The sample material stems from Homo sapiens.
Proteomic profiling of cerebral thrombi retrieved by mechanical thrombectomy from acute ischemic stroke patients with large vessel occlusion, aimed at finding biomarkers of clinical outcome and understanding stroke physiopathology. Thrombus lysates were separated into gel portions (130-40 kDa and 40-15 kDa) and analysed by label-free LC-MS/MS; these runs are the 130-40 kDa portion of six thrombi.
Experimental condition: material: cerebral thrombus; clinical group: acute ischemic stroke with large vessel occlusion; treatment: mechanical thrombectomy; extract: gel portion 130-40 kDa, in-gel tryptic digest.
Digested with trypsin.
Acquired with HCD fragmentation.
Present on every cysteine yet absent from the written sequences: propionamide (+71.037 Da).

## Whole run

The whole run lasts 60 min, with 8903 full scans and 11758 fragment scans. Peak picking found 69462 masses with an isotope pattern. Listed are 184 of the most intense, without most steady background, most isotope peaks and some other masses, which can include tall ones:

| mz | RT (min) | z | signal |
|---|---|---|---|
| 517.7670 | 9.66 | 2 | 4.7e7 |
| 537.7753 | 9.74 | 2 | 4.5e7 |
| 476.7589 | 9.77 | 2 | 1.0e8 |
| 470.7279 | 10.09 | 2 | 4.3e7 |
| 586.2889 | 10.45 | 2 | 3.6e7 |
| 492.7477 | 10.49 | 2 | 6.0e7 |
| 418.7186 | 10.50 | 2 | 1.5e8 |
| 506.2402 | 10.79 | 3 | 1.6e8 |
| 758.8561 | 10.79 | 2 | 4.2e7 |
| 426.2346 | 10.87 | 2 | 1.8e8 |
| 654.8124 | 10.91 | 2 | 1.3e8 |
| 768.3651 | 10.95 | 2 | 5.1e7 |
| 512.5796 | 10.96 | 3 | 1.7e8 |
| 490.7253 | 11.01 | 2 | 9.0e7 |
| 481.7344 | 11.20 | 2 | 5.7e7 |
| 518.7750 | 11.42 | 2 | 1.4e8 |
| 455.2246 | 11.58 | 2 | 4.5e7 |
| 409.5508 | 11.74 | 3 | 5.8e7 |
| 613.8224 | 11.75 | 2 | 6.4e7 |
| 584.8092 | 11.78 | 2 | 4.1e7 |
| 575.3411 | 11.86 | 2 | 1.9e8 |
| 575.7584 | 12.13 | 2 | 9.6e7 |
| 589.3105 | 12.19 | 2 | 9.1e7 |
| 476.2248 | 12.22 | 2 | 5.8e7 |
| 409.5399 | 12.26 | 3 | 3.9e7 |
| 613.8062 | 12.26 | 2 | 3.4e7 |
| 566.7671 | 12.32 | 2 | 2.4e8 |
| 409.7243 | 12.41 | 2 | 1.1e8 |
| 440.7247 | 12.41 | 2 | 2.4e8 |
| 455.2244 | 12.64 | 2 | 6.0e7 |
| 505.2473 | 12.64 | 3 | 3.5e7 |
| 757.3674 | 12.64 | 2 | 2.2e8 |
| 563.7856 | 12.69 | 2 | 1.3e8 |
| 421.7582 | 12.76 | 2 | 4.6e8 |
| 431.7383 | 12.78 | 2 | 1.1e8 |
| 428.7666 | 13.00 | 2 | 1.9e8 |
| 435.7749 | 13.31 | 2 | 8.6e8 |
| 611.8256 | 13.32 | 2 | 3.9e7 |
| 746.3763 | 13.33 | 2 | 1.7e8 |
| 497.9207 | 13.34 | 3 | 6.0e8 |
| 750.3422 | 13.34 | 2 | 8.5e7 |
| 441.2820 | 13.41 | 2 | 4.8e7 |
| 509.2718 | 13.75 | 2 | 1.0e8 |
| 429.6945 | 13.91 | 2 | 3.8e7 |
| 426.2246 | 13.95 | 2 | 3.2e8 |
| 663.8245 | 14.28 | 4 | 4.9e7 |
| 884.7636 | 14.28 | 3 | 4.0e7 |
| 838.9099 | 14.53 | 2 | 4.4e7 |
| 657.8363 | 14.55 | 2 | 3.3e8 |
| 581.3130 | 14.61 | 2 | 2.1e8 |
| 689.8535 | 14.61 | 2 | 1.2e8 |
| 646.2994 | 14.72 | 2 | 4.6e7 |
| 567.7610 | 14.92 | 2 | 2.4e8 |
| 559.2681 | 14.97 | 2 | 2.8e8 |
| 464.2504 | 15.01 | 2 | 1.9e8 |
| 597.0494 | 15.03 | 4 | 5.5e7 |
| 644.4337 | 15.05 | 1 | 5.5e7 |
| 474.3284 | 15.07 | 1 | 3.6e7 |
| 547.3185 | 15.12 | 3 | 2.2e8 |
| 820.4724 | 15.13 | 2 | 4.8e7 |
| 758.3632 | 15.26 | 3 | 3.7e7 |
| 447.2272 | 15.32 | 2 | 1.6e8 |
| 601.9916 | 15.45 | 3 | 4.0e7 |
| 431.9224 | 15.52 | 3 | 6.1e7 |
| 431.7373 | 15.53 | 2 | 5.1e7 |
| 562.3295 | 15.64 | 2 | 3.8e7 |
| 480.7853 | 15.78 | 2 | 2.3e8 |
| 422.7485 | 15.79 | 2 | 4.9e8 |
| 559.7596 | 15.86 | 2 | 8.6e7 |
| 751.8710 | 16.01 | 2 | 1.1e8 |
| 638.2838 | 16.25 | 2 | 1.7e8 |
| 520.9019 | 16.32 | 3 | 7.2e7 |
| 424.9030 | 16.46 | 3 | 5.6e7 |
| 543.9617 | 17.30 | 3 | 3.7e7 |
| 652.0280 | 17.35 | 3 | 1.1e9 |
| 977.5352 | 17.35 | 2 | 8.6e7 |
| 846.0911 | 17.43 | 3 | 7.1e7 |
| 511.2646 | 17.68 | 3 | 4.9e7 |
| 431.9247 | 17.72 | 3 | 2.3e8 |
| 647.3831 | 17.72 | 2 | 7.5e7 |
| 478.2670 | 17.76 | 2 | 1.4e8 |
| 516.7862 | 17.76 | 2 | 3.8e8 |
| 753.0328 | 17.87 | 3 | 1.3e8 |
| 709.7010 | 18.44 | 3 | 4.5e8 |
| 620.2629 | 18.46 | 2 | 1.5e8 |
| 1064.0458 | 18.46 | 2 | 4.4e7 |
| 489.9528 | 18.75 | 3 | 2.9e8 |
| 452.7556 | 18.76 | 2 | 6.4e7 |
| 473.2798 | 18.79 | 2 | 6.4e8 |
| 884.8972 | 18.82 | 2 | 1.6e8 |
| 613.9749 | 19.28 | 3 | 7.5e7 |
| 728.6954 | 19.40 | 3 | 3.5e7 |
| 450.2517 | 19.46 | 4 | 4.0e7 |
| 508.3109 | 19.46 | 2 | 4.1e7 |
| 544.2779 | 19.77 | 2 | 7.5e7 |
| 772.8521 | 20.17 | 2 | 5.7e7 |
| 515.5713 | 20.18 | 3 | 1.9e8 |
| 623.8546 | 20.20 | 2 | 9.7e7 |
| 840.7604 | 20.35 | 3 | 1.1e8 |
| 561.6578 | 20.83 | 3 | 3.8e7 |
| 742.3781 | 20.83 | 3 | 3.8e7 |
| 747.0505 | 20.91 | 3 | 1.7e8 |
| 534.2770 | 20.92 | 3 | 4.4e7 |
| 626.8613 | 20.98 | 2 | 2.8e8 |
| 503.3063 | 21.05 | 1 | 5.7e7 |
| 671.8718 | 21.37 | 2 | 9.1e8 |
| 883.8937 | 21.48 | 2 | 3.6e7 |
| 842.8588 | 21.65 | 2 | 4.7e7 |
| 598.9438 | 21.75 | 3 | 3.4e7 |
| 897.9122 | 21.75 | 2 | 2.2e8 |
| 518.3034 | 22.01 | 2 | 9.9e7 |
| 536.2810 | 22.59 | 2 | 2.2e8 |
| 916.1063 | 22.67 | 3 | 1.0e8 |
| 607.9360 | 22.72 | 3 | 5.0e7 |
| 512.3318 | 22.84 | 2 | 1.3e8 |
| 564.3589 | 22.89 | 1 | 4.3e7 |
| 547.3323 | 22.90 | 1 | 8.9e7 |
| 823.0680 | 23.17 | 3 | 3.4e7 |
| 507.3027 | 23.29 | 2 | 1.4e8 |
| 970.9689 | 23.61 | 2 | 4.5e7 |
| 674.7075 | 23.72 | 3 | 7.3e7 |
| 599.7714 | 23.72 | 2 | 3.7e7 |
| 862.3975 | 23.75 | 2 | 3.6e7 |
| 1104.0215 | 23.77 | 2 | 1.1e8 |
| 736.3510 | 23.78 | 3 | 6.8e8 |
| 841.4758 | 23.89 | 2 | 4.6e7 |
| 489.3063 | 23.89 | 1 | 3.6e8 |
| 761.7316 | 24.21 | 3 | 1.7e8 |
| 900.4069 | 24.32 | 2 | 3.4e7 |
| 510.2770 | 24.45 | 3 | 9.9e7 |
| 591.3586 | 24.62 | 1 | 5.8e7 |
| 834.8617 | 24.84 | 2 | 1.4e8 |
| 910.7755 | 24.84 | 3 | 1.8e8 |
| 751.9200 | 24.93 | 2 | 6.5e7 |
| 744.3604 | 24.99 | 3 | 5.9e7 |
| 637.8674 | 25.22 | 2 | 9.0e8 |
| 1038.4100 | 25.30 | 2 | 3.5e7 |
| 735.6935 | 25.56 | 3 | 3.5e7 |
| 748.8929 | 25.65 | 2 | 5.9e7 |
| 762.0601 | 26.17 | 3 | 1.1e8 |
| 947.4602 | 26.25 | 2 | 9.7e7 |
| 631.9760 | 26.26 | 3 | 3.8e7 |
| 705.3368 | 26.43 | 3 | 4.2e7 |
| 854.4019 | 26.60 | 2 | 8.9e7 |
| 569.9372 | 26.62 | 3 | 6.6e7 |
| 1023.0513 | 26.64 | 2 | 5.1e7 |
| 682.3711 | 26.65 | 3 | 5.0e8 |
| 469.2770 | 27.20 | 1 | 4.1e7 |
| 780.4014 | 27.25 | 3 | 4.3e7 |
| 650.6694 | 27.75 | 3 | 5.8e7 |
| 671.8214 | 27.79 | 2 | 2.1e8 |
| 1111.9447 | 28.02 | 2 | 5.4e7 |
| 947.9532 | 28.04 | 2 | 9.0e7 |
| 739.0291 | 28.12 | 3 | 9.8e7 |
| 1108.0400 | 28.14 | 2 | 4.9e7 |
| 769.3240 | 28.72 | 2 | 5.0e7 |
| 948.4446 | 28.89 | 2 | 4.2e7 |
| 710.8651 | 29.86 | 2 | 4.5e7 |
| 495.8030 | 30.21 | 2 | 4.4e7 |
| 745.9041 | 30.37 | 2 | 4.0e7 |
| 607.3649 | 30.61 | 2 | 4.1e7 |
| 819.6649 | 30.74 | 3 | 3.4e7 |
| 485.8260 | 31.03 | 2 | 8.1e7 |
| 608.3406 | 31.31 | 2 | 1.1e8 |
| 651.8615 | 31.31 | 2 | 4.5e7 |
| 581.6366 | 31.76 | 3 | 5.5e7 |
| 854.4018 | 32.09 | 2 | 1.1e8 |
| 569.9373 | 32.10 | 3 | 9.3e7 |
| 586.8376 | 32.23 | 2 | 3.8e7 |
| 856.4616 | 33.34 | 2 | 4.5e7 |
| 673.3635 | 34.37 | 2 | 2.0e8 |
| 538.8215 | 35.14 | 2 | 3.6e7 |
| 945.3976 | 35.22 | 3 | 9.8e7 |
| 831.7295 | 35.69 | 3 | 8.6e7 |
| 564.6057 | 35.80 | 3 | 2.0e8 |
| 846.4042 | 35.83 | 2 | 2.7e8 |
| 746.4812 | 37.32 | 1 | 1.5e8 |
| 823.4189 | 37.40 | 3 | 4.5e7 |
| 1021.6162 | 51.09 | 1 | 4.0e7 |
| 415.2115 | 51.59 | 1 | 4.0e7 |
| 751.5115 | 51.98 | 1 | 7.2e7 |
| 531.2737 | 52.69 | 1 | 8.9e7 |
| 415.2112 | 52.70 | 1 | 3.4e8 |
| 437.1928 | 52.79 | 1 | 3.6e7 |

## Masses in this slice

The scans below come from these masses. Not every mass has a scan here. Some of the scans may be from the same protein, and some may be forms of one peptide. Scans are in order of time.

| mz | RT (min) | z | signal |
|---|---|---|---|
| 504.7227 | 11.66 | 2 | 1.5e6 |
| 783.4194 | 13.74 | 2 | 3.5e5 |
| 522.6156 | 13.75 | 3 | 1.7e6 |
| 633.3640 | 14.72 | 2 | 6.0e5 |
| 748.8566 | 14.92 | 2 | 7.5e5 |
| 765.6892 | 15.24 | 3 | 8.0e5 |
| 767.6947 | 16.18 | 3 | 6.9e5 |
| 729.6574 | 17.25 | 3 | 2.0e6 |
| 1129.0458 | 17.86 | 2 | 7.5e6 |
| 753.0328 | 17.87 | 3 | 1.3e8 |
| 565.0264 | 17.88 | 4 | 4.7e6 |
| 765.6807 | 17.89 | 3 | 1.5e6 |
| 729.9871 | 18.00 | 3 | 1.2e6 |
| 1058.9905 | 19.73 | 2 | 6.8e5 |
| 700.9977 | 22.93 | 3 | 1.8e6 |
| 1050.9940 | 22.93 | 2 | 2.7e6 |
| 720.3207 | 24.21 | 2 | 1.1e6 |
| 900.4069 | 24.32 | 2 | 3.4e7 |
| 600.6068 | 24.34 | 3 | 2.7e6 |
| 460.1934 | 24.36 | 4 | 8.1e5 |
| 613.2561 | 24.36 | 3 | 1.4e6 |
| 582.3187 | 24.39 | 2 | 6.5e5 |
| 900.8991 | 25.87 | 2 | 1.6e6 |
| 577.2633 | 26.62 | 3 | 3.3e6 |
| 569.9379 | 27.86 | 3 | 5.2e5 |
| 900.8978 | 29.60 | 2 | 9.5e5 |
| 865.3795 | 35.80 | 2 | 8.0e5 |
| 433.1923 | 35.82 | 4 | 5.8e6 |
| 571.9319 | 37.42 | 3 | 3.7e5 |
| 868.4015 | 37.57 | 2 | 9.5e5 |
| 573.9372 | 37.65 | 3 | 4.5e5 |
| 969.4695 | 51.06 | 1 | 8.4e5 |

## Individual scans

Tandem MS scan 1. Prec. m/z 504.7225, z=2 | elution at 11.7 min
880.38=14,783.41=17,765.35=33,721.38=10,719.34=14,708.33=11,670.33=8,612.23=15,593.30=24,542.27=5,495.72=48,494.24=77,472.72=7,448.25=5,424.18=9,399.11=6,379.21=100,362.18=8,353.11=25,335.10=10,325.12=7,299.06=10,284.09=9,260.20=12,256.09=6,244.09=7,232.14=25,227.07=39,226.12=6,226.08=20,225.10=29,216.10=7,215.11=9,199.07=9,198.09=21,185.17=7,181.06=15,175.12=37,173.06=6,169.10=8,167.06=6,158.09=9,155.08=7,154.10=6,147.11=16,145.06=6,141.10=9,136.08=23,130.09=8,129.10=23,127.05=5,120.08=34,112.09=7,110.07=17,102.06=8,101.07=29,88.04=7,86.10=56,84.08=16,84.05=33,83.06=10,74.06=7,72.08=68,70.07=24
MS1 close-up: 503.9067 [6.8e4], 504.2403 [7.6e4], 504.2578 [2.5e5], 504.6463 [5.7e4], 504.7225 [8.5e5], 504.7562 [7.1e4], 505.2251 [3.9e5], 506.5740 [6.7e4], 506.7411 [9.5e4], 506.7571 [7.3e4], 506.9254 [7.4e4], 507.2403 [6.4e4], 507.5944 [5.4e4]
Annotation: y1 +R 175.12 | y2 +G 232.14 | y3 +F 379.21 | y4 +D 494.24 | y5 +V 593.30 | y6 +S[Formyl] 708.33 | y7 +G 765.35 | y8 +D 880.38 | b2 +QD 244.09 | y1-NH3 158.09 | y2-NH3 215.11 | y3-NH3 362.18 | b2-H2O 226.08 | b2-NH3 227.07 | b3-NH3 284.09 | b4-NH3 399.11 | b6-H2O 612.23 | a1 101.07 | a2 216.10 | precursor-H2O^2+ 495.72 | int(DG-CO) 145.06 | int(DG) 173.06 | immonium V 72.08 | immonium Q-NH3 84.05 | immonium D 88.04 | immonium R-NH3 112.09 | immonium F 120.08
Match: QDGS[Formyl]VDFGR [probable]

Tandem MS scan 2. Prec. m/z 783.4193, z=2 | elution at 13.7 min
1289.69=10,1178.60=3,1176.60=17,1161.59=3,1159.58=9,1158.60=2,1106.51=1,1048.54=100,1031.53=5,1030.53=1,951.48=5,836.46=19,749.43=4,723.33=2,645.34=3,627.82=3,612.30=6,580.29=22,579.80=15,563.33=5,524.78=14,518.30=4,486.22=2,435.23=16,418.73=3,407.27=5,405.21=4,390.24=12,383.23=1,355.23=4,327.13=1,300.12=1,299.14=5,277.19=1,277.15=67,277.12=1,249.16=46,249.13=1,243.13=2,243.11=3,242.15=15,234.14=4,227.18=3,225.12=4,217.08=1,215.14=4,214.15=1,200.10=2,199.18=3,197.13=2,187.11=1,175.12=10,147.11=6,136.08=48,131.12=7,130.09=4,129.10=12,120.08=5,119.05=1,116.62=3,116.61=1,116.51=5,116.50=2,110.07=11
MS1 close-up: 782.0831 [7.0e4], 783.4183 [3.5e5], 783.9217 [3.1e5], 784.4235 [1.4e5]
Annotation: y1 +R 175.12 | y3 +PY 435.23 | y4 +K 563.33 | y6 +SV 749.43 | y7 +S 836.46 | y7^2+ 418.73 | y8 +D 951.48 | y9 +P 1048.54 | y9^2+ 524.78 | y10 +Q 1176.60 | y11 +I 1289.69 | y11^2+ 645.34 | b2 +YL 277.15 | b3 +I 390.24 | b4 +Q 518.30 | y9-H2O 1030.53 | y10-H2O 1158.60 | y10-NH3 1159.58 | y10-H2O^2+ 579.80 | y10-NH3^2+ 580.29 | a2 249.16 | int(SV) 187.11 | int(LI-CO) 199.18 | int(IQ-CO) 214.15 | int(LI) 227.18 | int(IQ) 242.15 | int(PDS) 300.12 | int(LIQ) 355.23 | int(PDSSV) 486.22 | immonium Y 136.08
Match: YLIQPDSSVKPYR [secure]

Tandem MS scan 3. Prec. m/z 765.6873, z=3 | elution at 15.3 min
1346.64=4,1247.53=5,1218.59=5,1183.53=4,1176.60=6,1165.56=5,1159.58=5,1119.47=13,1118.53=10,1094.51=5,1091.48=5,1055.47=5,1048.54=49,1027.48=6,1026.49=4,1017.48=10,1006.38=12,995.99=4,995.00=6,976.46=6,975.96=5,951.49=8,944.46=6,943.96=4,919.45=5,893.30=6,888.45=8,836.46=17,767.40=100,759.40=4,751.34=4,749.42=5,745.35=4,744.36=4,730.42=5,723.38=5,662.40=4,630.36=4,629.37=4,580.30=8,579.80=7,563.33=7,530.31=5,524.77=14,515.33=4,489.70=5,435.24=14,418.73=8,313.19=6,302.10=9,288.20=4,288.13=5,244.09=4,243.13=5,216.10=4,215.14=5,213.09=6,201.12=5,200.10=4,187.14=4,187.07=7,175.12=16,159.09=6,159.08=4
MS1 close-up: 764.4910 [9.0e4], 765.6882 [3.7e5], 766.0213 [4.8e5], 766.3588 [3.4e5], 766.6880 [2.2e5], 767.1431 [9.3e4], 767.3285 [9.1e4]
Against scan 2, the neutral mass is about 729.22 Da heavier. Recurring here: that scan's y4, y6, y7, y7^2+, y8, y9, y9^2+ and y10. Moved by the same mass: scan 2's b2 to 1006.38 (b9 here), b3 to 1119.47 (b10 here), b4 to 1247.53 (b11 here).
Annotation: y1 +R 175.12 | y3 +PY 435.24 | y4 +K 563.33 | y5 +V 662.40 | y6 +S 749.42 | y7 +S 836.46 | y7^2+ 418.73 | y8 +D 951.49 | y9 +P 1048.54 | y9^2+ 524.77 | y10 +Q 1176.60 | y16^2+ 975.96 | y17^2+ +T 1026.49 | b3 +GGE 244.09 | b8 893.30 | b9 +L 1006.38 | b10 +I 1119.47 | b11 +Q 1247.53 | y10-NH3 1159.58 | y10-H2O^2+ 579.80 | y10-NH3^2+ 580.30 | y16-CH4SO^2+ 943.96 | y17-H2O^2+ 1017.48 | b10-CH4SO 1055.47 | b11-CH4SO 1183.53 | a3 216.10 | int(GE-CO) 159.08 | int(GE) 187.07 | int(PD) 213.09 | y16-CH4SO^2+ isotope 944.46 | y16^2+ isotope 976.46
Match: GGETSEM[Oxidation]YLIQPDSSVKPYR plus a sodium ion in place of a proton (+21.982 Da), site not determined [probable]

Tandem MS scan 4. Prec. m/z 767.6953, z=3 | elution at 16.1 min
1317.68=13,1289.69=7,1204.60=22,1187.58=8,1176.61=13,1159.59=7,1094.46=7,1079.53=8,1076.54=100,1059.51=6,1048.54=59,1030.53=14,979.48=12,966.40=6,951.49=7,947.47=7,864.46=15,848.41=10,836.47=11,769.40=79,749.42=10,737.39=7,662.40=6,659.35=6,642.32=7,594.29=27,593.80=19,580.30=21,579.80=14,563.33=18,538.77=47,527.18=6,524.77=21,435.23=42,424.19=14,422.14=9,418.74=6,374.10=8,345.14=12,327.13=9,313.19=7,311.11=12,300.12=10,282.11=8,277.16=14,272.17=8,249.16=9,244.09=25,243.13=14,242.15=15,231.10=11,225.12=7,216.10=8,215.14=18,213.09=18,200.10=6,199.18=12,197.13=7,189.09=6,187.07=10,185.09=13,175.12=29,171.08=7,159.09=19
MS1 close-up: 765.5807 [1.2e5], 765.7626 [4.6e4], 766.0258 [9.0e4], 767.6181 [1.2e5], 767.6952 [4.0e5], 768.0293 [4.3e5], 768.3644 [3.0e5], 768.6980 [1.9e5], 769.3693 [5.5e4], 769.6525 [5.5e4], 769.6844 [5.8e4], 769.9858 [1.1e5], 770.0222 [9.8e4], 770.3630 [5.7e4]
Against scan 3, the neutral mass is about 6.02 Da heavier. The peaks in common include that scan's b3, y1, y3, y4 and y5.
Annotation: y1 +R 175.12 | y3 +PY 435.23 | y4 +K 563.33 | y5 +V 662.40 | y7 +S[Formyl]S 864.46 | y8 +D 979.48 | y9 +P 1076.54 | y9^2+ 538.77 | y10 +Q 1204.60 | y11 +I 1317.68 | y11^2+ 659.35 | b3 +GGE 244.09 | b4 +T 345.14 | y9-NH3 1059.51 | y10-NH3 1187.58 | y10-H2O^2+ 593.80 | y10-NH3^2+ 594.29 | b4-H2O 327.13 | a3 216.10 | int(TS-H2O) 171.08 | int(PD-CO) 185.09 | int(GE) 187.07 | int(TS) 189.09 | int(PD) 213.09 | int(ET) 231.10 | int(IQ) 242.15 | int(YL-CO) 249.16 | int(YL) 277.16 | int(M[Oxidation]Y) 311.11 | int(SEM[Oxidation]Y) 527.18
Match: GGETSEM[Oxidation]YLIQPDS[Formyl]SVKPYR [favoured]; or GGETSEM[Oxidation]YLIQPDSS[Formyl]VKPYR [outside chance]

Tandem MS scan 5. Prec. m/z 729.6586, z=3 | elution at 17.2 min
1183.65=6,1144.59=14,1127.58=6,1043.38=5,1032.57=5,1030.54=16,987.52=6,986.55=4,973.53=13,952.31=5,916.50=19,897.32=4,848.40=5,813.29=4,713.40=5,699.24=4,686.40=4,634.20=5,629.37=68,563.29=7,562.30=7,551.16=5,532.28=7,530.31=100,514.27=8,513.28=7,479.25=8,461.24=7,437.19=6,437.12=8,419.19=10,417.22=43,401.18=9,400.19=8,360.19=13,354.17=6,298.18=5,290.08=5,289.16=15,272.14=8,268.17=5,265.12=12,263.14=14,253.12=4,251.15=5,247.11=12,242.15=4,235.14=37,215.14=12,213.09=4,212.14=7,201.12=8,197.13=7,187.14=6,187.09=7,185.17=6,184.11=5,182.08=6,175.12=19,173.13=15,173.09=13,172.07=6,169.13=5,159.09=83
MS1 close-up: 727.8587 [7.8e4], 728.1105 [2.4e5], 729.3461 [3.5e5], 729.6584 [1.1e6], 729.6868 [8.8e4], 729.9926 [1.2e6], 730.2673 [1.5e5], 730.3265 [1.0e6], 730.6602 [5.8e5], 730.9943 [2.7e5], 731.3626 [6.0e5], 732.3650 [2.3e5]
Annotation: y1 +R 175.12 | y2 +N 289.16 | y3 +Q 417.22 | y4 +I 530.31 | y5 +V 629.37 | y7 +WT 916.50 | y8 +G 973.53 | y9 +G 1030.54 | y10 +N 1144.59 | b2 +VY 263.14 | b5 +CDM[Oxidation] 699.24 | b6 +N 813.29 | b8 +TE 1043.38 | y2-NH3 272.14 | y3-NH3 400.19 | y4-NH3 513.28 | b7-NH3 897.32 | a2 235.14 | int(NG) 172.07 | int(TV-CO) 173.13 | int(TV) 201.12 | int(IQ) 242.15 | int(CD) 290.08 | int(CDM[Oxidation]) 437.12 | int(CDM[Oxidation]N) 551.16 | immonium W 159.09
Match: VYCDM[Oxidation]NTENGGWTVIQNR [secure]

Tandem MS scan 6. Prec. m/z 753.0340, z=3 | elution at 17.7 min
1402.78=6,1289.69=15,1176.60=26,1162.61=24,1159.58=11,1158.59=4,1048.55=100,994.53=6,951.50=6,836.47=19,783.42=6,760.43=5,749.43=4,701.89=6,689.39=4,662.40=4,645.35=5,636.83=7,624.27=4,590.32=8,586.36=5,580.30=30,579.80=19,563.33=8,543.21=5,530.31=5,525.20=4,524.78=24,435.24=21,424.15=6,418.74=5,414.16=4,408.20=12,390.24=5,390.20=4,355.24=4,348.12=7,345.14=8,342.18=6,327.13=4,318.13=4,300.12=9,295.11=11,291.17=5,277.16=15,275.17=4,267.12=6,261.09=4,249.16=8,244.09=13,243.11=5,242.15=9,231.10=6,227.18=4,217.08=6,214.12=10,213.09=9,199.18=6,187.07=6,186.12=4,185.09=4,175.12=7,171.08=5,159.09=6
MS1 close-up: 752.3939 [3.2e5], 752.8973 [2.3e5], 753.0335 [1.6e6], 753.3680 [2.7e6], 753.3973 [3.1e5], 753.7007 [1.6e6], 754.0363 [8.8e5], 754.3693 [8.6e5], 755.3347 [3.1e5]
Against scan 2, this peptide measures about 691.26 Da heavier. Shared peaks include that scan's y6, y7, y7^2+, y9, y9^2+, y10, y11 and y11^2+.
Annotation: y1 +R 175.12 | y3 +PY 435.24 | y4 +K 563.33 | y5 +V 662.40 | y6 +S 749.43 | y7 +S 836.47 | y7^2+ 418.74 | y9 +PD 1048.55 | y9^2+ 524.78 | y10 +Q 1176.60 | y11 +I 1289.69 | y11^2+ 645.35 | y12 +L 1402.78 | y12^2+ 701.89 | y13^2+ +Y 783.42 | b3 +GGE 244.09 | b4 +T 345.14 | y10-H2O 1158.59 | y10-NH3 1159.58 | y10-H2O^2+ 579.80 | y10-NH3^2+ 580.30 | y11-NH3^2+ 636.83 | b4-H2O 327.13 | b5-H2O 414.16 | b6-H2O 543.21 | int(PD-CO) 185.09 | int(GE) 187.07 | int(LI-CO) 199.18 | int(PD) 213.09 | int(SE) 217.08 | int(LI) 227.18 | int(ET) 231.10 | int(IQ) 242.15 | int(YL-CO) 249.16 | int(EM) 261.09 | int(MY-CO) 267.12 | int(YL) 277.16 | int(MY) 295.11 | int(PDS) 300.12 | int(ETS) 318.13 | int(SEM) 348.12 | int(LIQ) 355.24 | int(YLI) 390.24 | int(MYL) 408.20 | int(EMY) 424.15
Match: GGETSEMYLIQPDSSVKPYR [secure]

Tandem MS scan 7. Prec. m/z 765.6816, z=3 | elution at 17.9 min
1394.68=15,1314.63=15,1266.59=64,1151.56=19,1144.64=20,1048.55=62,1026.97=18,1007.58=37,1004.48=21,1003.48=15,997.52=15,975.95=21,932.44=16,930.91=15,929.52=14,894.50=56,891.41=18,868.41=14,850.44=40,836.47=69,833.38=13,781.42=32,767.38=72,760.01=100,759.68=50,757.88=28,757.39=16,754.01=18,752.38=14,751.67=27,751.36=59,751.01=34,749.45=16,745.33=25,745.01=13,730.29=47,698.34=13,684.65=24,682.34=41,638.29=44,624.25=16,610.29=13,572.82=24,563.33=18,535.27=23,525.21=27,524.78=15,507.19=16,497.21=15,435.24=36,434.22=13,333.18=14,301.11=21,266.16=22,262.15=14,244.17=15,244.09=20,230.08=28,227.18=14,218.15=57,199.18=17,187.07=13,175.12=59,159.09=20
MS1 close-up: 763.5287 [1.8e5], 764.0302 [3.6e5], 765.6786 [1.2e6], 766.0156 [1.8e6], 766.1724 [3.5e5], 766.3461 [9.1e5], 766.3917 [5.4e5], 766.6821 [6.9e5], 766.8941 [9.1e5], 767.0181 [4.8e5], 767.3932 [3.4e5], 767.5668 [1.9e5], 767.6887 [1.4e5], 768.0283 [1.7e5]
Annotation: y1 +R 175.12 | y3 +PY 435.24 | y4 +K 563.33 | y7 +SSV 836.47 | y9 +PD 1048.55 | y9^2+ 524.78 | y15^2+ 932.44 | y16^2+ +S 975.95 | y17^3+ +T 684.65 | b3 +GGE 244.09 | b17^2+ 930.91 | precursor-H2O^3+ 759.68 | precursor-NH3^3+ 760.01
Match: GGETSEMYLIQPDSSVKPYR and a calcium ion in place of two protons (+37.947 Da), position not fixed by the fragments [uncertain]

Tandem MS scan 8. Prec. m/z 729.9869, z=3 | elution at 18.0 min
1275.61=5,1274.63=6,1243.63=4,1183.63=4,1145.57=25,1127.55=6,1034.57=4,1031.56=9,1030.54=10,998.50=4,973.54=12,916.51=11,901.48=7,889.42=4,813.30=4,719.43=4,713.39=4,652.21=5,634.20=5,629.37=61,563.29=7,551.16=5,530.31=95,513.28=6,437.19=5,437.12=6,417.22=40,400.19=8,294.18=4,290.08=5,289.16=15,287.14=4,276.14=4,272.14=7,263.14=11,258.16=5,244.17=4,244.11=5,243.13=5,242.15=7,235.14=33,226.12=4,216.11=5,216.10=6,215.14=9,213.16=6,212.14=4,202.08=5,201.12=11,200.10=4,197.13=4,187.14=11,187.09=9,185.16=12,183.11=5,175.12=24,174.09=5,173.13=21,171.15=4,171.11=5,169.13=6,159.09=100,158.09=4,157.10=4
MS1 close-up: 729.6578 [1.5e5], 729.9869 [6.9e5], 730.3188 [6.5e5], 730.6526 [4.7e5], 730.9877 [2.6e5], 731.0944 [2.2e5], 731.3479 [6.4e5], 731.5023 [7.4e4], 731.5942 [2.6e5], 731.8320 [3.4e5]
Against scan 5, this peptide measures about 0.98 Da heavier. Shared peaks include that scan's b6, y1, y2, y3, y4, y5, y7 and y9. Shifted by that mass: scan 5's y10 to 1145.57.
Annotation: y1 +R 175.12 | y2 +N 289.16 | y3 +Q 417.22 | y4 +I 530.31 | y5 +V 629.37 | y7 +WT 916.51 | y9 +GG 1030.54 | y10 +N[Deamidated] 1145.57 | b2 +VY 263.14 | b3 +C 437.19 | b6 +DM[Oxidation]N 813.30 | y1-NH3 158.09 | y2-NH3 272.14 | y3-NH3 400.19 | y4-NH3 513.28 | y6-NH3 713.39 | y10-H2O 1127.55 | a2 235.14 | int(TV-CO) 173.13 | int(TV-H2O) 183.11 | int(VI-CO) 185.16 | int(TV) 201.12 | int(VI) 213.16 | int(NT) 216.10 | int(GW-CO) 216.11 | int(IQ) 242.15 | int(GW) 244.11 | int(CD) 290.08 | int(CDM[Oxidation]) 437.12 | int(CDM[Oxidation]N) 551.16 | immonium W 159.09
Match: VYCDM[Oxidation]NTEN[Deamidated]GGWTVIQNR [secure]

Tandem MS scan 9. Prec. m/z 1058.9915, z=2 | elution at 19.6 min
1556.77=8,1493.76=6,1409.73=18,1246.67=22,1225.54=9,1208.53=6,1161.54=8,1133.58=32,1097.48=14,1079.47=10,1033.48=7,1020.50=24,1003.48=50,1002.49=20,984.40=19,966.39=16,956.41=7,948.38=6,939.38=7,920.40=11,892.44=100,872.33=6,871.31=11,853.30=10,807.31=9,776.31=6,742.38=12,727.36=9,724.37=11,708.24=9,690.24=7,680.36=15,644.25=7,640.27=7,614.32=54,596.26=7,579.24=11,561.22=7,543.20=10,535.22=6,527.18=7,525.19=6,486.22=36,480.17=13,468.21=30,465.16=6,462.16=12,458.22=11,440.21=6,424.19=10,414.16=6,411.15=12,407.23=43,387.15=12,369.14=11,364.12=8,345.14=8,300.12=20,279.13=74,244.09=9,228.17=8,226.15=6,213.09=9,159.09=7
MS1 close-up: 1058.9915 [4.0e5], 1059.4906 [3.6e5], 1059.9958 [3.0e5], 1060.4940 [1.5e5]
Annotation: y2 +PY 279.13 | y3 +K 407.23 | y6 +SSV 680.36 | y8 +PD 892.44 | y9 +Q 1020.50 | y10 +I 1133.58 | y11 +L 1246.67 | y12 +Y 1409.73 | y13 +M[Oxidation] 1556.77 | b3 +GGE 244.09 | b4 +T 345.14 | b6 +SE 561.22 | b7 +M[Oxidation] 708.24 | b8 +Y 871.31 | b9 +L 984.40 | b10 +I 1097.48 | b11 +Q 1225.54 | y9-H2O 1002.49 | y9-NH3 1003.48 | b5-H2O 414.16 | b6-H2O 543.20 | b7-CH4SO 644.25 | b7-H2O 690.24 | b8-CH4SO 807.31 | b8-H2O 853.30 | b9-CH4SO 920.40 | b9-H2O 966.39 | b10-CH4SO 1033.48 | b10-H2O 1079.47 | b11-CH4SO 1161.54 | a9 956.41 | int(PD) 213.09 | int(KP) 226.15 | int(VK) 228.17 | int(PDS) 300.12 | int(SEM[Oxidation]) 364.12 | int(PDSS) 387.15 | int(M[Oxidation]YL) 424.19 | int(TSEM[Oxidation]) 465.16 | int(PDSSV) 486.22 | int(SEM[Oxidation]Y) 527.18 | int(PDSSVK) 614.32
Match: GGETSEM[Oxidation]YLIQPDSSVKPY [secure]

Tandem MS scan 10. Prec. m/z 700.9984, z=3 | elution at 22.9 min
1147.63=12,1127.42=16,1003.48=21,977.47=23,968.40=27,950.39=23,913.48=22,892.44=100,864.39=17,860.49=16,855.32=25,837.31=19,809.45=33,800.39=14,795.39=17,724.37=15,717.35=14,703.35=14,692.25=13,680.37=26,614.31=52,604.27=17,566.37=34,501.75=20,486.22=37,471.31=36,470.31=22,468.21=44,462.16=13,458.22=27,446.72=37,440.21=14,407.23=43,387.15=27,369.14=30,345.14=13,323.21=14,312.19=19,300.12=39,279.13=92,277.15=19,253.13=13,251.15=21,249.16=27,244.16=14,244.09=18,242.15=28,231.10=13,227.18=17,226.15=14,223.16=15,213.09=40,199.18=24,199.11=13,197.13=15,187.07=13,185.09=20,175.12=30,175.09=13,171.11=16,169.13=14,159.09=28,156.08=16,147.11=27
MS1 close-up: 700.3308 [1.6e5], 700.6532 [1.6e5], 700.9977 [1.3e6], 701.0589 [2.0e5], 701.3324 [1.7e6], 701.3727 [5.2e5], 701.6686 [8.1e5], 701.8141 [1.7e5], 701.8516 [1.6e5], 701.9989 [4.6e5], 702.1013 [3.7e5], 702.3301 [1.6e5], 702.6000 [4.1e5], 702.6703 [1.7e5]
Against scan 9, the neutral mass is about 16.00 Da lighter. The peaks in common include scan 9's b3, b4, y2, y3, y6 and y8. Shifted by that mass: scan 9's b8 to 855.32, b9 to 968.40.
Annotation: y2 +PY 279.13 | y3 +K 407.23 | y6 +SSV 680.37 | y7 +D 795.39 | y8 +P 892.44 | y8^2+ 446.72 | b3 +GGE 244.09 | b4 +T 345.14 | b8 855.32 | b9 +L 968.40 | y9-NH3 1003.48 | y9-H2O^2+ 501.75 | b8-H2O 837.31 | b9-H2O 950.39 | int(PDS) 300.12 | int(PDSS) 387.15 | int(PDSSV) 486.22 | int(PDSSVK) 614.31
Match: GGETSEMYLIQPDSSVKPY [secure]

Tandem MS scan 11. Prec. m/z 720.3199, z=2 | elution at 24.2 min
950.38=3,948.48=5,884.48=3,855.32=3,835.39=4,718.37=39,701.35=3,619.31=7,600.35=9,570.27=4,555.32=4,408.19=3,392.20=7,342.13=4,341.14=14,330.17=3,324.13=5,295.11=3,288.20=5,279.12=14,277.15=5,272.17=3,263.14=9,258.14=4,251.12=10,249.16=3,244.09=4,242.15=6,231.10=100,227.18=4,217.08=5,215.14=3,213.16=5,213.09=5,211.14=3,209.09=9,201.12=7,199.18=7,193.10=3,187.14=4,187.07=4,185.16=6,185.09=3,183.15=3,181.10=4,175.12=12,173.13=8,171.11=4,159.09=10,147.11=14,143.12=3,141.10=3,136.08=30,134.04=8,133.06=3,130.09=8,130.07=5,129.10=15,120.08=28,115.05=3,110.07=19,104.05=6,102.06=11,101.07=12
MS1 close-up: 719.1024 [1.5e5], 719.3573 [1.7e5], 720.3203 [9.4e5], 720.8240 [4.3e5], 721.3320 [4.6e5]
Annotation: y1 +D 134.04 | y2 +P 231.10 | b2 +GG 115.05 | b3 +E 244.09 | b8 855.32 | y2-H2O 213.09 | y3-H2O 341.14 | y3-NH3 342.13 | int(MYL) 408.19 | immonium Q 101.07 | immonium E 102.06 | immonium M 104.05 | immonium Y 136.08
Match: GGETSEMYLIQPD [uncertain]

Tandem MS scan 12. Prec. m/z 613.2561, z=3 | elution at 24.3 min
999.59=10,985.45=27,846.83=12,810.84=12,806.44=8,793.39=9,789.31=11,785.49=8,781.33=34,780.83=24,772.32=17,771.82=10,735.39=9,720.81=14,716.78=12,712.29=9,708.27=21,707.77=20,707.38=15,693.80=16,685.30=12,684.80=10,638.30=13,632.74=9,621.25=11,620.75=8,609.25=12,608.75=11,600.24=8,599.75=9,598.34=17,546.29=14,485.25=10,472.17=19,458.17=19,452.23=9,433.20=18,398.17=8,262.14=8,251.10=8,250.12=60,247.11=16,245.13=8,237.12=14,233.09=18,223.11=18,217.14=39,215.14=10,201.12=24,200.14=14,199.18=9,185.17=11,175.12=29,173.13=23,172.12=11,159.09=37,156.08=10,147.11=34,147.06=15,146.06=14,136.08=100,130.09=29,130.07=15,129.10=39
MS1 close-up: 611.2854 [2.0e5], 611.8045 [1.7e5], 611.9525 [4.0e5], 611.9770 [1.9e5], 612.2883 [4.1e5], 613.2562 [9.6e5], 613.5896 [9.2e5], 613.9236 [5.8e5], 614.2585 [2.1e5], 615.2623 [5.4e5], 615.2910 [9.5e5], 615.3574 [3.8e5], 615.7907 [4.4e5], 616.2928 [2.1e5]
Annotation: y1 +K 147.11 | y2 +D 262.14 | y4 +GN 433.20 | y5 +L 546.29 | y10^2+ 608.75 | y12^2+ +GL 693.80 | y13^2+ +C 780.83 | y1-H2O 129.10 | y1-NH3 130.09 | y10-H2O^2+ 599.75 | y10-NH3^2+ 600.24 | y12-H2O^2+ 684.80 | y12-NH3^2+ 685.30 | y13-H2O^2+ 771.82 | y13-NH3^2+ 772.32 | a2 250.12 | immonium Y 136.08 | immonium W 159.09 | y10^2+ isotope 609.25 | y13^2+ isotope 781.33
Match: NYCGLPGEYWLGNDK + a calcium ion in place of two protons (+37.947 Da) (site open) [probable]

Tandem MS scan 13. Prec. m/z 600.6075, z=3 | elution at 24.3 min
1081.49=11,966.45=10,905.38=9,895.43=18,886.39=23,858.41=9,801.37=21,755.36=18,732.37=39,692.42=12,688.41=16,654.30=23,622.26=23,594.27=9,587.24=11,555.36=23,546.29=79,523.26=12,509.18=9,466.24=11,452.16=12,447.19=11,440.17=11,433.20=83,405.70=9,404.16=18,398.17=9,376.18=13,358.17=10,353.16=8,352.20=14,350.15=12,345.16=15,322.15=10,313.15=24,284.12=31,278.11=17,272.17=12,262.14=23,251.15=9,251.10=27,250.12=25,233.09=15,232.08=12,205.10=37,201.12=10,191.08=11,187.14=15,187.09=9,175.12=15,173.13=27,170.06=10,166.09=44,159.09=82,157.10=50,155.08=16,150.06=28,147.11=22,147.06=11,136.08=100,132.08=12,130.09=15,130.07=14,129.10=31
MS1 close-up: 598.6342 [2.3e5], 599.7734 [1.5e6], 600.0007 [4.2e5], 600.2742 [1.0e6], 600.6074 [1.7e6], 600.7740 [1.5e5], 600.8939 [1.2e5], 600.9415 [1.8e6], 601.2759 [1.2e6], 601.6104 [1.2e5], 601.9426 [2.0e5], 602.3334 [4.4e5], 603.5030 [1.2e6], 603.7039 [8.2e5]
Relative to scan 12, this peptide measures about 37.95 Da lighter. Recurring here: that scan's y1, y2, y4 and y5.
Annotation: y1 +K 147.11 | y2 +D 262.14 | y3 +N 376.18 | y4 +G 433.20 | y5 +L 546.29 | y6 +W 732.37 | y7 +Y 895.43 | y9 +GE 1081.49 | b2 +NY 278.11 | b3 +C 452.16 | b4 +G 509.18 | b5 +L 622.26 | b8 +PGE 905.38 | y1-H2O 129.10 | y1-NH3 130.09 | y3-H2O 358.17 | a2 250.12 | a5 594.27 | int(PG) 155.08 | int(CG) 232.08 | int(PGE) 284.12 | int(YW-CO) 322.15 | int(CGL) 345.16 | int(YW) 350.15 | int(PGEY) 447.19 | immonium Y 136.08 | immonium W 159.09
Match: NYCGLPGEYWLGNDK [secure]

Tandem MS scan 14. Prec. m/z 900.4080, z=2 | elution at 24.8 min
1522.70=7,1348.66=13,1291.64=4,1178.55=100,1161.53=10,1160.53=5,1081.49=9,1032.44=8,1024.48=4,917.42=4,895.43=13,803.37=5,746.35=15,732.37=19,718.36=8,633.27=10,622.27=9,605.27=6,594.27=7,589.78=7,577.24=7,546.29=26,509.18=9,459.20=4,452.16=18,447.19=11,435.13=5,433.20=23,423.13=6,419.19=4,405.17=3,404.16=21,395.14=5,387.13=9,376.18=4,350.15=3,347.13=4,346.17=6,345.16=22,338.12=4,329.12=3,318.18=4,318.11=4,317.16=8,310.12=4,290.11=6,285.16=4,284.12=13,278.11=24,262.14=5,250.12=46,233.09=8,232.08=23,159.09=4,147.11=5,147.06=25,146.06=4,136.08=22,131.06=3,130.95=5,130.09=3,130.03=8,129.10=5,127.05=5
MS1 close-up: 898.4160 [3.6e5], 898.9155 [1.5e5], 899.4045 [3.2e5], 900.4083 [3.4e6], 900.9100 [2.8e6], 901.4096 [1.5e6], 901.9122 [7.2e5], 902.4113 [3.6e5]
Same neutral mass as scan 13, in a different charge state and at about the same time. Shared peaks include that scan's y1, y2, y3, y4, y5, y6, y7 and y9.
Annotation: y1 +K 147.11 | y2 +D 262.14 | y3 +N 376.18 | y4 +G 433.20 | y5 +L 546.29 | y6 +W 732.37 | y7 +Y 895.43 | y8 +E 1024.48 | y9 +G 1081.49 | y10 +P 1178.55 | y10^2+ 589.78 | y11 +L 1291.64 | y12 +G 1348.66 | y13 +C 1522.70 | b2 +NY 278.11 | b3 +C 452.16 | b4 +G 509.18 | b5 +L 622.27 | y1-H2O 129.10 | y1-NH3 130.09 | y10-H2O 1160.53 | y10-NH3 1161.53 | b3-NH3 435.13 | a2 250.12 | a5 594.27 | int(CG) 232.08 | int(PGE) 284.12 | int(LGN) 285.16 | int(YC-CO) 310.12 | int(YC) 338.12 | int(CGL) 345.16 | int(YCG) 395.14 | int(PGEY) 447.19 | int(PGEYW) 633.27 | int(PGEYWL) 746.35 | immonium Y 136.08 | immonium W 159.09
Match: NYCGLPGEYWLGNDK [secure]

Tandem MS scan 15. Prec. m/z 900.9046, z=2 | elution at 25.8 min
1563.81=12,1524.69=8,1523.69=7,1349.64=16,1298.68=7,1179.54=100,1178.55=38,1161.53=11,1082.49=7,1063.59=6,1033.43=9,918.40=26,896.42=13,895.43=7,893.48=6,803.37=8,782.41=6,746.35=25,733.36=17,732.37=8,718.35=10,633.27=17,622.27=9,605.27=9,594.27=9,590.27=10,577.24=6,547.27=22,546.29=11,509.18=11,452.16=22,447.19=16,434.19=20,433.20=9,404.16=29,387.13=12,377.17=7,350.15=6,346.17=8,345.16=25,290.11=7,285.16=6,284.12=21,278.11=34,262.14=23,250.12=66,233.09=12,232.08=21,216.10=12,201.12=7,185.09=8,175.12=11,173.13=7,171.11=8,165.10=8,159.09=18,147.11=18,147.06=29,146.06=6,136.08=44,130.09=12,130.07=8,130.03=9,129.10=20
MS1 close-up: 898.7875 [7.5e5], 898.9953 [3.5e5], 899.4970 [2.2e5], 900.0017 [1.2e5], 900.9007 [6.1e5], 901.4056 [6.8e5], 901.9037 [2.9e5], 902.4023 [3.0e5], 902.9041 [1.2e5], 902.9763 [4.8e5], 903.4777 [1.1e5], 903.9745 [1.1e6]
Relative to scan 14, this peptide measures about 0.99 Da heavier. The peaks in common include that scan's b2, b3, b4, b5, y1 and y2. Shifted by that mass: scan 14's y3 to 377.17, y4 to 434.19, y5 to 547.27, y6 to 733.36, y7 to 896.42.
Annotation: y1 +K 147.11 | y2 +D 262.14 | y3 +N[Deamidated] 377.17 | y4 +G 434.19 | y5 +L 547.27 | y6 +W 733.36 | y7 +Y 896.42 | y9 +GE 1082.49 | y10 +P 1179.54 | y10^2+ 590.27 | y12 +GL 1349.64 | y13 +C 1523.69 | b2 +NY 278.11 | b3 +C 452.16 | b4 +G 509.18 | b5 +L 622.27 | y1-H2O 129.10 | y1-NH3 130.09 | y10-H2O 1161.53 | a2 250.12 | a5 594.27 | int(GL) 171.11 | int(CG) 232.08 | int(PGE) 284.12 | int(CGL) 345.16 | int(YW) 350.15 | int(PGEY) 447.19 | int(PGEYW) 633.27 | int(PGEYWL) 746.35 | immonium Y 136.08 | immonium W 159.09 | y13 isotope 1524.69
Match: NYCGLPGEYWLGN[Deamidated]DK [probable]

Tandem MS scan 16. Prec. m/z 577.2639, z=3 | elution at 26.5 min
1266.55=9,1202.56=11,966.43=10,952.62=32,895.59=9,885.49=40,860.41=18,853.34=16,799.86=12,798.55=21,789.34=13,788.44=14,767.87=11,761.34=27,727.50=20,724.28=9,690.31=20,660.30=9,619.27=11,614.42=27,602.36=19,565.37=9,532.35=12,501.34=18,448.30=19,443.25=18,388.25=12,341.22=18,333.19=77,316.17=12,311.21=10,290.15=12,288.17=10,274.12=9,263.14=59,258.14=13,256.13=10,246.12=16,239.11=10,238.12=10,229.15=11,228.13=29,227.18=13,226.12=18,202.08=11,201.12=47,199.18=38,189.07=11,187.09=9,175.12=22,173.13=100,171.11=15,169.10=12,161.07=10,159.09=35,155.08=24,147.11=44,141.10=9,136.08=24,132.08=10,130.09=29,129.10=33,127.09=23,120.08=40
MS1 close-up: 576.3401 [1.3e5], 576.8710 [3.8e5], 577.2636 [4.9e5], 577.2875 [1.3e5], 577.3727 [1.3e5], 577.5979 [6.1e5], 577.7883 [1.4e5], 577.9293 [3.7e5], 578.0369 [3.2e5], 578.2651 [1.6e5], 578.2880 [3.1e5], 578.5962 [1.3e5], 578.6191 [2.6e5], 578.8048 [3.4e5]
Annotation: none
Match: unidentified

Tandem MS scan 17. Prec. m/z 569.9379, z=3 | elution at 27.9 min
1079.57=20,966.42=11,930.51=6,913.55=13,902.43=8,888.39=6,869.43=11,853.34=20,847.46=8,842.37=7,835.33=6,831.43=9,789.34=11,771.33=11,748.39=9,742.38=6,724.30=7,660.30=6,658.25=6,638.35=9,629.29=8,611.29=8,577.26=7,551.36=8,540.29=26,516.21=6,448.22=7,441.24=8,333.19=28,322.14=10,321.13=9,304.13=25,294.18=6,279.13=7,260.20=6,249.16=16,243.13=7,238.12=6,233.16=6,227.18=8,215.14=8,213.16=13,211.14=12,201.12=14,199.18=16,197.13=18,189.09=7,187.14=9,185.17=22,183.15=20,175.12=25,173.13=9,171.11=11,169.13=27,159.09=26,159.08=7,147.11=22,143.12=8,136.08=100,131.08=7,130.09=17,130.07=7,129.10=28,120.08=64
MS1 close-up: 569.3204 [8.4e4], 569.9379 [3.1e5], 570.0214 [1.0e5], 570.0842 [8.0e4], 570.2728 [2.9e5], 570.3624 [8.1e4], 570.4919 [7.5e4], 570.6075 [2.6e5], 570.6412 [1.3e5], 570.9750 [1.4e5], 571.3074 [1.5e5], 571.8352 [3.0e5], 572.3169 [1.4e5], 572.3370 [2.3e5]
Annotation: y1 +K 147.11 | y2 +W 333.19 | y3 +D 448.22 | y4 +E 577.26 | y5 +M[Oxidation] 724.30 | y6 +E 853.34 | y7 +I 966.42 | b5 516.21 | b6 +L 629.29 | b7 +L 742.38 | y1-H2O 129.10 | y1-NH3 130.09 | y5-CH4SO 660.30 | y6-CH4SO 789.34 | y6-H2O 835.33 | y7-CH4SO 902.43 | b6-H2O 611.29 | immonium W 159.09
Match: MGPTELLIEM[Oxidation]EDWK [secure]

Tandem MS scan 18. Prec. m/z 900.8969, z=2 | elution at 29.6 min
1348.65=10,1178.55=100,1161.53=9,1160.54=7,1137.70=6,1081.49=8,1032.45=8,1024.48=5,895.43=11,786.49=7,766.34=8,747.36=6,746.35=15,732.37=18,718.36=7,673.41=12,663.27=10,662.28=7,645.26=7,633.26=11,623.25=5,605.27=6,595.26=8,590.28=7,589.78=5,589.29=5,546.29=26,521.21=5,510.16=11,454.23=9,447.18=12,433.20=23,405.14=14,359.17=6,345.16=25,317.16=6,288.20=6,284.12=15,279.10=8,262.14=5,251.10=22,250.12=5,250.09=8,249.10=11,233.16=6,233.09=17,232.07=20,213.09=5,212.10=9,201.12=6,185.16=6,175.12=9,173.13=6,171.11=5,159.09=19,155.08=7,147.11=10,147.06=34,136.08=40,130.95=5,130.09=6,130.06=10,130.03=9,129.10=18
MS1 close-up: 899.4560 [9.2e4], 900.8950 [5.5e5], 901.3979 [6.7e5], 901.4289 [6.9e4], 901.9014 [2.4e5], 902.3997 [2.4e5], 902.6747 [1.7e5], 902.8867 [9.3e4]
Against scan 14, the neutral mass is about 0.98 Da heavier. Shared peaks include that scan's y4, y5, y6, y7, y9, y10, y10^2+ and y12. Shifted by that mass: that scan's b2 to 279.10, b4 to 510.16, b5 to 623.25.
Annotation: y1 +K 147.11 | y2 +D 262.14 | y4 +GN 433.20 | y5 +L 546.29 | y6 +W 732.37 | y7 +Y 895.43 | y9 +GE 1081.49 | y10 +P 1178.55 | y10^2+ 589.78 | y12 +GL 1348.65 | b2 +N[Deamidated]Y 279.10 | b4 +CG 510.16 | b5 +L 623.25 | y1-H2O 129.10 | y1-NH3 130.09 | y10-H2O 1160.54 | y10-NH3 1161.53 | a2 251.10 | a5 595.26 | int(PG) 155.08 | int(GL) 171.11 | int(CG) 232.07 | int(PGE) 284.12 | int(CGL) 345.16 | int(PGEY) 447.18 | int(PGEYW) 633.26 | int(PGEYWL) 746.35 | immonium Y 136.08 | immonium W 159.09 | y10^2+ isotope 590.28
Match: N[Deamidated]YCGLPGEYWLGNDK [secure]

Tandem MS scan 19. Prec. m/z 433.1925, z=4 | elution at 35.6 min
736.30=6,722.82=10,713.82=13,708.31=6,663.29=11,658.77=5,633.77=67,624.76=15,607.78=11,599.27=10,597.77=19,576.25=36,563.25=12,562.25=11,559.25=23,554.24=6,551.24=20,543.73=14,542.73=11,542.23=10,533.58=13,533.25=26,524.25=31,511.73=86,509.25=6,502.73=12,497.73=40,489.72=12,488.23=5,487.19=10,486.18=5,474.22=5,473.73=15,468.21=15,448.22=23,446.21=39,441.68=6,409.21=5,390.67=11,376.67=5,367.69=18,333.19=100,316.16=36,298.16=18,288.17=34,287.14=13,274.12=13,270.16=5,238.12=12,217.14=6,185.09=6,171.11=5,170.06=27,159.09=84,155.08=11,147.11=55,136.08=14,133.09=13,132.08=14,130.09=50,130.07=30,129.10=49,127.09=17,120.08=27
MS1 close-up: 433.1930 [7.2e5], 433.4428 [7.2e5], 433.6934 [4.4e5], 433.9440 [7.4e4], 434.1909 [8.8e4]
Against scan 17, the neutral mass is about 21.95 Da heavier. The peaks in common include that scan's y1, y2 and y3.
Annotation: y1 +K 147.11 | y2 +W 333.19 | y3 +D 448.22 | y8^2+ 551.24 | y9^2+ +L 607.78 | y11^2+ +TE 722.82 | y1-H2O 129.10 | y1-NH3 130.09 | y2-NH3 316.16 | y4-H2O 559.25 | y7-NH3^2+ 486.18 | y8-H2O^2+ 542.23 | y8-NH3^2+ 542.73 | y9-NH3^2+ 599.27 | y10-H2O^2+ 663.29 | y11-H2O^2+ 713.82 | immonium W 159.09
Match: MGPTELLIEMEDWK, carrying a calcium ion in place of two protons (+37.947 Da) at an undetermined site [probable]

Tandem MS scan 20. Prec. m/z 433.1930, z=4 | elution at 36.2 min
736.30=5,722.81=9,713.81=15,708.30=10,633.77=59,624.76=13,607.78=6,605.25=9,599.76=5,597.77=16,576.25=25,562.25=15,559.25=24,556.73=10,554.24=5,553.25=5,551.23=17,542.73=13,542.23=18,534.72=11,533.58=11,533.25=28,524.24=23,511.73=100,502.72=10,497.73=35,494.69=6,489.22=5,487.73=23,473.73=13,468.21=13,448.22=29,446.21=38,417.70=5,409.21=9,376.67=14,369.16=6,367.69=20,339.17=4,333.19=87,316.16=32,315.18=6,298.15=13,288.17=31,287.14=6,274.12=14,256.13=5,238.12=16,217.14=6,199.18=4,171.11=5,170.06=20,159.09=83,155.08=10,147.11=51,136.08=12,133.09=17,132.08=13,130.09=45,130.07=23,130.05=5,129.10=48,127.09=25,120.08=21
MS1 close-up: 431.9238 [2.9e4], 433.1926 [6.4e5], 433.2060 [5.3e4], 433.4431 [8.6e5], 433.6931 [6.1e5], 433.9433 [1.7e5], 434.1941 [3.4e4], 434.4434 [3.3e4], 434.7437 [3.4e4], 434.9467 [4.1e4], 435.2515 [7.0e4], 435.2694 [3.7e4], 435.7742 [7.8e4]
The same precursor as scan 19. Shared peaks include scan 19's y1, y2, y3, y8^2+ and y9^2+.
Annotation: y1 +K 147.11 | y2 +W 333.19 | y3 +D 448.22 | y5 +ME 708.30 | y7^2+ +IE[Cation:Ca] 494.69 | y8^2+ +L 551.23 | y9^2+ +L 607.78 | y1-H2O 129.10 | y1-NH3 130.09 | y2-H2O 315.18 | y2-NH3 316.16 | y4-H2O 559.25 | y8-H2O^2+ 542.23 | y8-NH3^2+ 542.73 | y11-H2O^2+ 713.81 | b4-H2O 369.16 | int(GPT-H2O) 238.12 | int(GPT) 256.13 | immonium W 159.09
Match: MGPTELLIEMEDWK + a calcium ion in place of two protons (+37.947 Da) (site open) [probable]

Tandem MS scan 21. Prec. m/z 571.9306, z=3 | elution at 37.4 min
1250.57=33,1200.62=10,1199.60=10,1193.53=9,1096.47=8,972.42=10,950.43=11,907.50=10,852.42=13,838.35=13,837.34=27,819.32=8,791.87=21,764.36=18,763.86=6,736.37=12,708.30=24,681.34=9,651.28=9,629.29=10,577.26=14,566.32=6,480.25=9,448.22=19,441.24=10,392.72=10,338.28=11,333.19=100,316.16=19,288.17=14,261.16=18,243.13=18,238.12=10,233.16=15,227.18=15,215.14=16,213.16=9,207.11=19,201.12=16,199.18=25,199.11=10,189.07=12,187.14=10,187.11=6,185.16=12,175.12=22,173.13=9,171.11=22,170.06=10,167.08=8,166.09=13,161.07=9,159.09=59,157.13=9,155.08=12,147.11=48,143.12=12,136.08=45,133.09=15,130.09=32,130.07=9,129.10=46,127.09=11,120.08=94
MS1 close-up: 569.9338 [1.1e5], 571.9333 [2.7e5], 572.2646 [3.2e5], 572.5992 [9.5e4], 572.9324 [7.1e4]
Annotation: none
Match: no reliable match

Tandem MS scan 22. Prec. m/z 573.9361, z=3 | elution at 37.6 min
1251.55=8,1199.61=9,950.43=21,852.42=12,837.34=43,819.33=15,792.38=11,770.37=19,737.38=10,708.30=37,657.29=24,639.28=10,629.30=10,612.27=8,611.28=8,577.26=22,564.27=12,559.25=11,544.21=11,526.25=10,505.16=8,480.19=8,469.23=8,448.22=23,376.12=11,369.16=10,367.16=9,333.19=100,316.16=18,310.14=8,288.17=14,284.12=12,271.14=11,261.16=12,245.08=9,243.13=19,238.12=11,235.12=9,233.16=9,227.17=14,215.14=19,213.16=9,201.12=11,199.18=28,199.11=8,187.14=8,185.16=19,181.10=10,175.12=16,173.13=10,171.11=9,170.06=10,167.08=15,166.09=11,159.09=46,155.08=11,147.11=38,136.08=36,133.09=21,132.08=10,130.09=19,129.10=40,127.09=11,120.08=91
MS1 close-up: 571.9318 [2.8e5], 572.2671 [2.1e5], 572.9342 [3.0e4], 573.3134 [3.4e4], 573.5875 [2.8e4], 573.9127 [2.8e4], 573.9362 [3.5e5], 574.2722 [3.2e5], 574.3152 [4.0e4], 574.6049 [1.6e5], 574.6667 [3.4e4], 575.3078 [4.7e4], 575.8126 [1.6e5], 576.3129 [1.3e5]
Annotation: y1 +K 147.11 | y2 +W 333.19 | y3 +D 448.22 | y4 +E 577.26 | y5 +M 708.30 | y6 +E 837.34 | y7 +I 950.43 | b5 544.21 | b6 +L 657.29 | b7 +L 770.37 | y1-H2O 129.10 | y1-NH3 130.09 | y2-NH3 316.16 | y4-H2O 559.25 | y6-H2O 819.33 | b6-H2O 639.28 | int(GP-CO) 127.09 | int(GP) 155.08 | int(PT-CO) 171.11 | int(PT-H2O) 181.10 | int(PT) 199.11 | int(LL-CO) 199.18 | int(EL-CO) 215.14 | int(LL) 227.17 | int(EL) 243.13 | int(ED) 245.08 | int(MED) 376.12 | int(EMED) 505.16 | immonium W 159.09
Match: [Formyl]-MGPTELLIEMEDWK [uncertain]; or MGPT[Formyl]ELLIEMEDWK [outside chance]

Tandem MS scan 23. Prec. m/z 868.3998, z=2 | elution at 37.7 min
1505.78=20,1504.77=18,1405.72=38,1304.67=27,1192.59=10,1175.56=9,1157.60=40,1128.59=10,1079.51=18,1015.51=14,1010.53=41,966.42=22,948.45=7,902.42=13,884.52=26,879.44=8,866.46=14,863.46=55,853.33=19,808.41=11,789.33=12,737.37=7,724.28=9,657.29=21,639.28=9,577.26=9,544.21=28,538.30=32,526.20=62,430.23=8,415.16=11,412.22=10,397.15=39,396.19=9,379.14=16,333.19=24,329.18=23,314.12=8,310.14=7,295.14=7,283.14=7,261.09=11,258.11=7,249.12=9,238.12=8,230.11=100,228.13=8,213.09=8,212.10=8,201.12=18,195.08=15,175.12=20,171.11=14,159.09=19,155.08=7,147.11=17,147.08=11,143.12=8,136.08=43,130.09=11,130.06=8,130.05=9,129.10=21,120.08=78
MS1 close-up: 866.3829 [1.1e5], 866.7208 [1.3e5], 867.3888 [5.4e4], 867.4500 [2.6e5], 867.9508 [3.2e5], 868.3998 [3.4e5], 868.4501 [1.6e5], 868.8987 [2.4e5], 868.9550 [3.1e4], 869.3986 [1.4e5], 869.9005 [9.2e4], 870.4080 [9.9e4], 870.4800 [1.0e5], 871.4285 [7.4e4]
Against scan 17, the neutral mass is about 27.99 Da heavier. Shared peaks include scan 17's y1, y2, y4, y5, y6 and y7. Moved by the same mass: scan 17's b5 to 544.21, b6 to 657.29.
Annotation: y1 +K 147.11 | y2 +W 333.19 | y4 +ED 577.26 | y5 +M[Oxidation] 724.28 | y6 +E 853.33 | y7 +I 966.42 | y8 +L 1079.51 | y9 +L 1192.59 | b3 +[Formyl]-MGP 314.12 | b4 +T 415.16 | b5 +E 544.21 | b6 +L 657.29 | y1-H2O 129.10 | y1-NH3 130.09 | y6-CH4SO 789.33 | y7-CH4SO 902.42 | y8-CH4SO 1015.51 | y9-CH4SO 1128.59 | y9-NH3 1175.56 | b4-H2O 397.15 | b5-H2O 526.20 | b6-H2O 639.28 | immonium W 159.09
Match: [Formyl]-MGPTELLIEM[Oxidation]EDWK [probable]

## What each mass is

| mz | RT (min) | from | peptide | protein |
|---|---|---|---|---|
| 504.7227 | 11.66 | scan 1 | QDGS[Formyl]VDFGR | FGB |
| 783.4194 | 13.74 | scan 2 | YLIQPDSSVKPYR | FGB |
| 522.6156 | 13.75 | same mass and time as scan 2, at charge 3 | YLIQPDSSVKPYR | FGB |
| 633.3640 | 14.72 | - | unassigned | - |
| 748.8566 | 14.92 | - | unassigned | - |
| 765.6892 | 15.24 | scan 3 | GGETSEM[Oxidation]YLIQPDSSVKPYR with a sodium ion in place of a proton (+21.982 Da) (unlocalised) | FGB |
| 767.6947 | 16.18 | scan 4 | GGETSEM[Oxidation]YLIQPDS[Formyl]SVKPYR (site uncertain) | FGB |
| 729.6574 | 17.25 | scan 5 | VYCDM[Oxidation]NTENGGWTVIQNR | FGB |
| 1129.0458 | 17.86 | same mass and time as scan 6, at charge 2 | GGETSEMYLIQPDSSVKPYR | FGB |
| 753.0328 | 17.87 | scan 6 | GGETSEMYLIQPDSSVKPYR | FGB |
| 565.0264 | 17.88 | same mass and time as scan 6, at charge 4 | GGETSEMYLIQPDSSVKPYR | FGB |
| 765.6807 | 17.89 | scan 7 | GGETSEMYLIQPDSSVKPYR with a calcium ion in place of two protons (+37.947 Da); the site is not settled (only a guess) | FGB, if the peptide is right |
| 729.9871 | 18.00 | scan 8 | VYCDM[Oxidation]NTEN[Deamidated]GGWTVIQNR | FGB |
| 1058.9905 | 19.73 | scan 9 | GGETSEM[Oxidation]YLIQPDSSVKPY | FGB |
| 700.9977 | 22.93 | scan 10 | GGETSEMYLIQPDSSVKPY | FGB |
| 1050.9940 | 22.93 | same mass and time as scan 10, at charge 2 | GGETSEMYLIQPDSSVKPY | FGB |
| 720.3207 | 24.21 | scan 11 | GGETSEMYLIQPD (only a guess) | FGB, if the peptide is right |
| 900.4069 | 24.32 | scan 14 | NYCGLPGEYWLGNDK | FGB |
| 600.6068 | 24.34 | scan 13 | NYCGLPGEYWLGNDK | FGB |
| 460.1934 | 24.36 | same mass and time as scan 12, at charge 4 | NYCGLPGEYWLGNDK, carrying a calcium ion in place of two protons (+37.947 Da) at an undetermined site | FGB |
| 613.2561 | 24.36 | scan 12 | NYCGLPGEYWLGNDK plus a calcium ion in place of two protons (+37.947 Da), site not determined | FGB |
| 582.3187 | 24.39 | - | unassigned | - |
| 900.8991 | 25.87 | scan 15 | NYCGLPGEYWLGN[Deamidated]DK | FGB |
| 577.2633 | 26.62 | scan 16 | unassigned | - |
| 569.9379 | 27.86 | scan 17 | MGPTELLIEM[Oxidation]EDWK | FGB |
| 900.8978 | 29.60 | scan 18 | N[Deamidated]YCGLPGEYWLGNDK | FGB |
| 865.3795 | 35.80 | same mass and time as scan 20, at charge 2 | MGPTELLIEMEDWK + a calcium ion in place of two protons (+37.947 Da) (site open) | FGB |
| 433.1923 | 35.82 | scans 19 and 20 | MGPTELLIEMEDWK with a calcium ion in place of two protons (+37.947 Da) (unlocalised) | FGB |
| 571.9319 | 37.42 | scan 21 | unassigned | - |
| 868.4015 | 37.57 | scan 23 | [Formyl]-MGPTELLIEM[Oxidation]EDWK | FGB |
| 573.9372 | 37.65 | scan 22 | [Formyl]-MGPTELLIEMEDWK (only a guess) | FGB, if the peptide is right |
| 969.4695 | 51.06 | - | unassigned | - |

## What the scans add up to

- Scans 1, 2, 3, 4, 5, 6, 8, 9, 10, 12, 13, 14, 15, 17, 18, 19, 20 and 23: 7 peptides of Fibrinogen beta chain (FGB, P02675). These scans cover residues 248-294, 314-328 and 335-348 of its 491 residues. Scans 7, 11 and 22 may belong here too.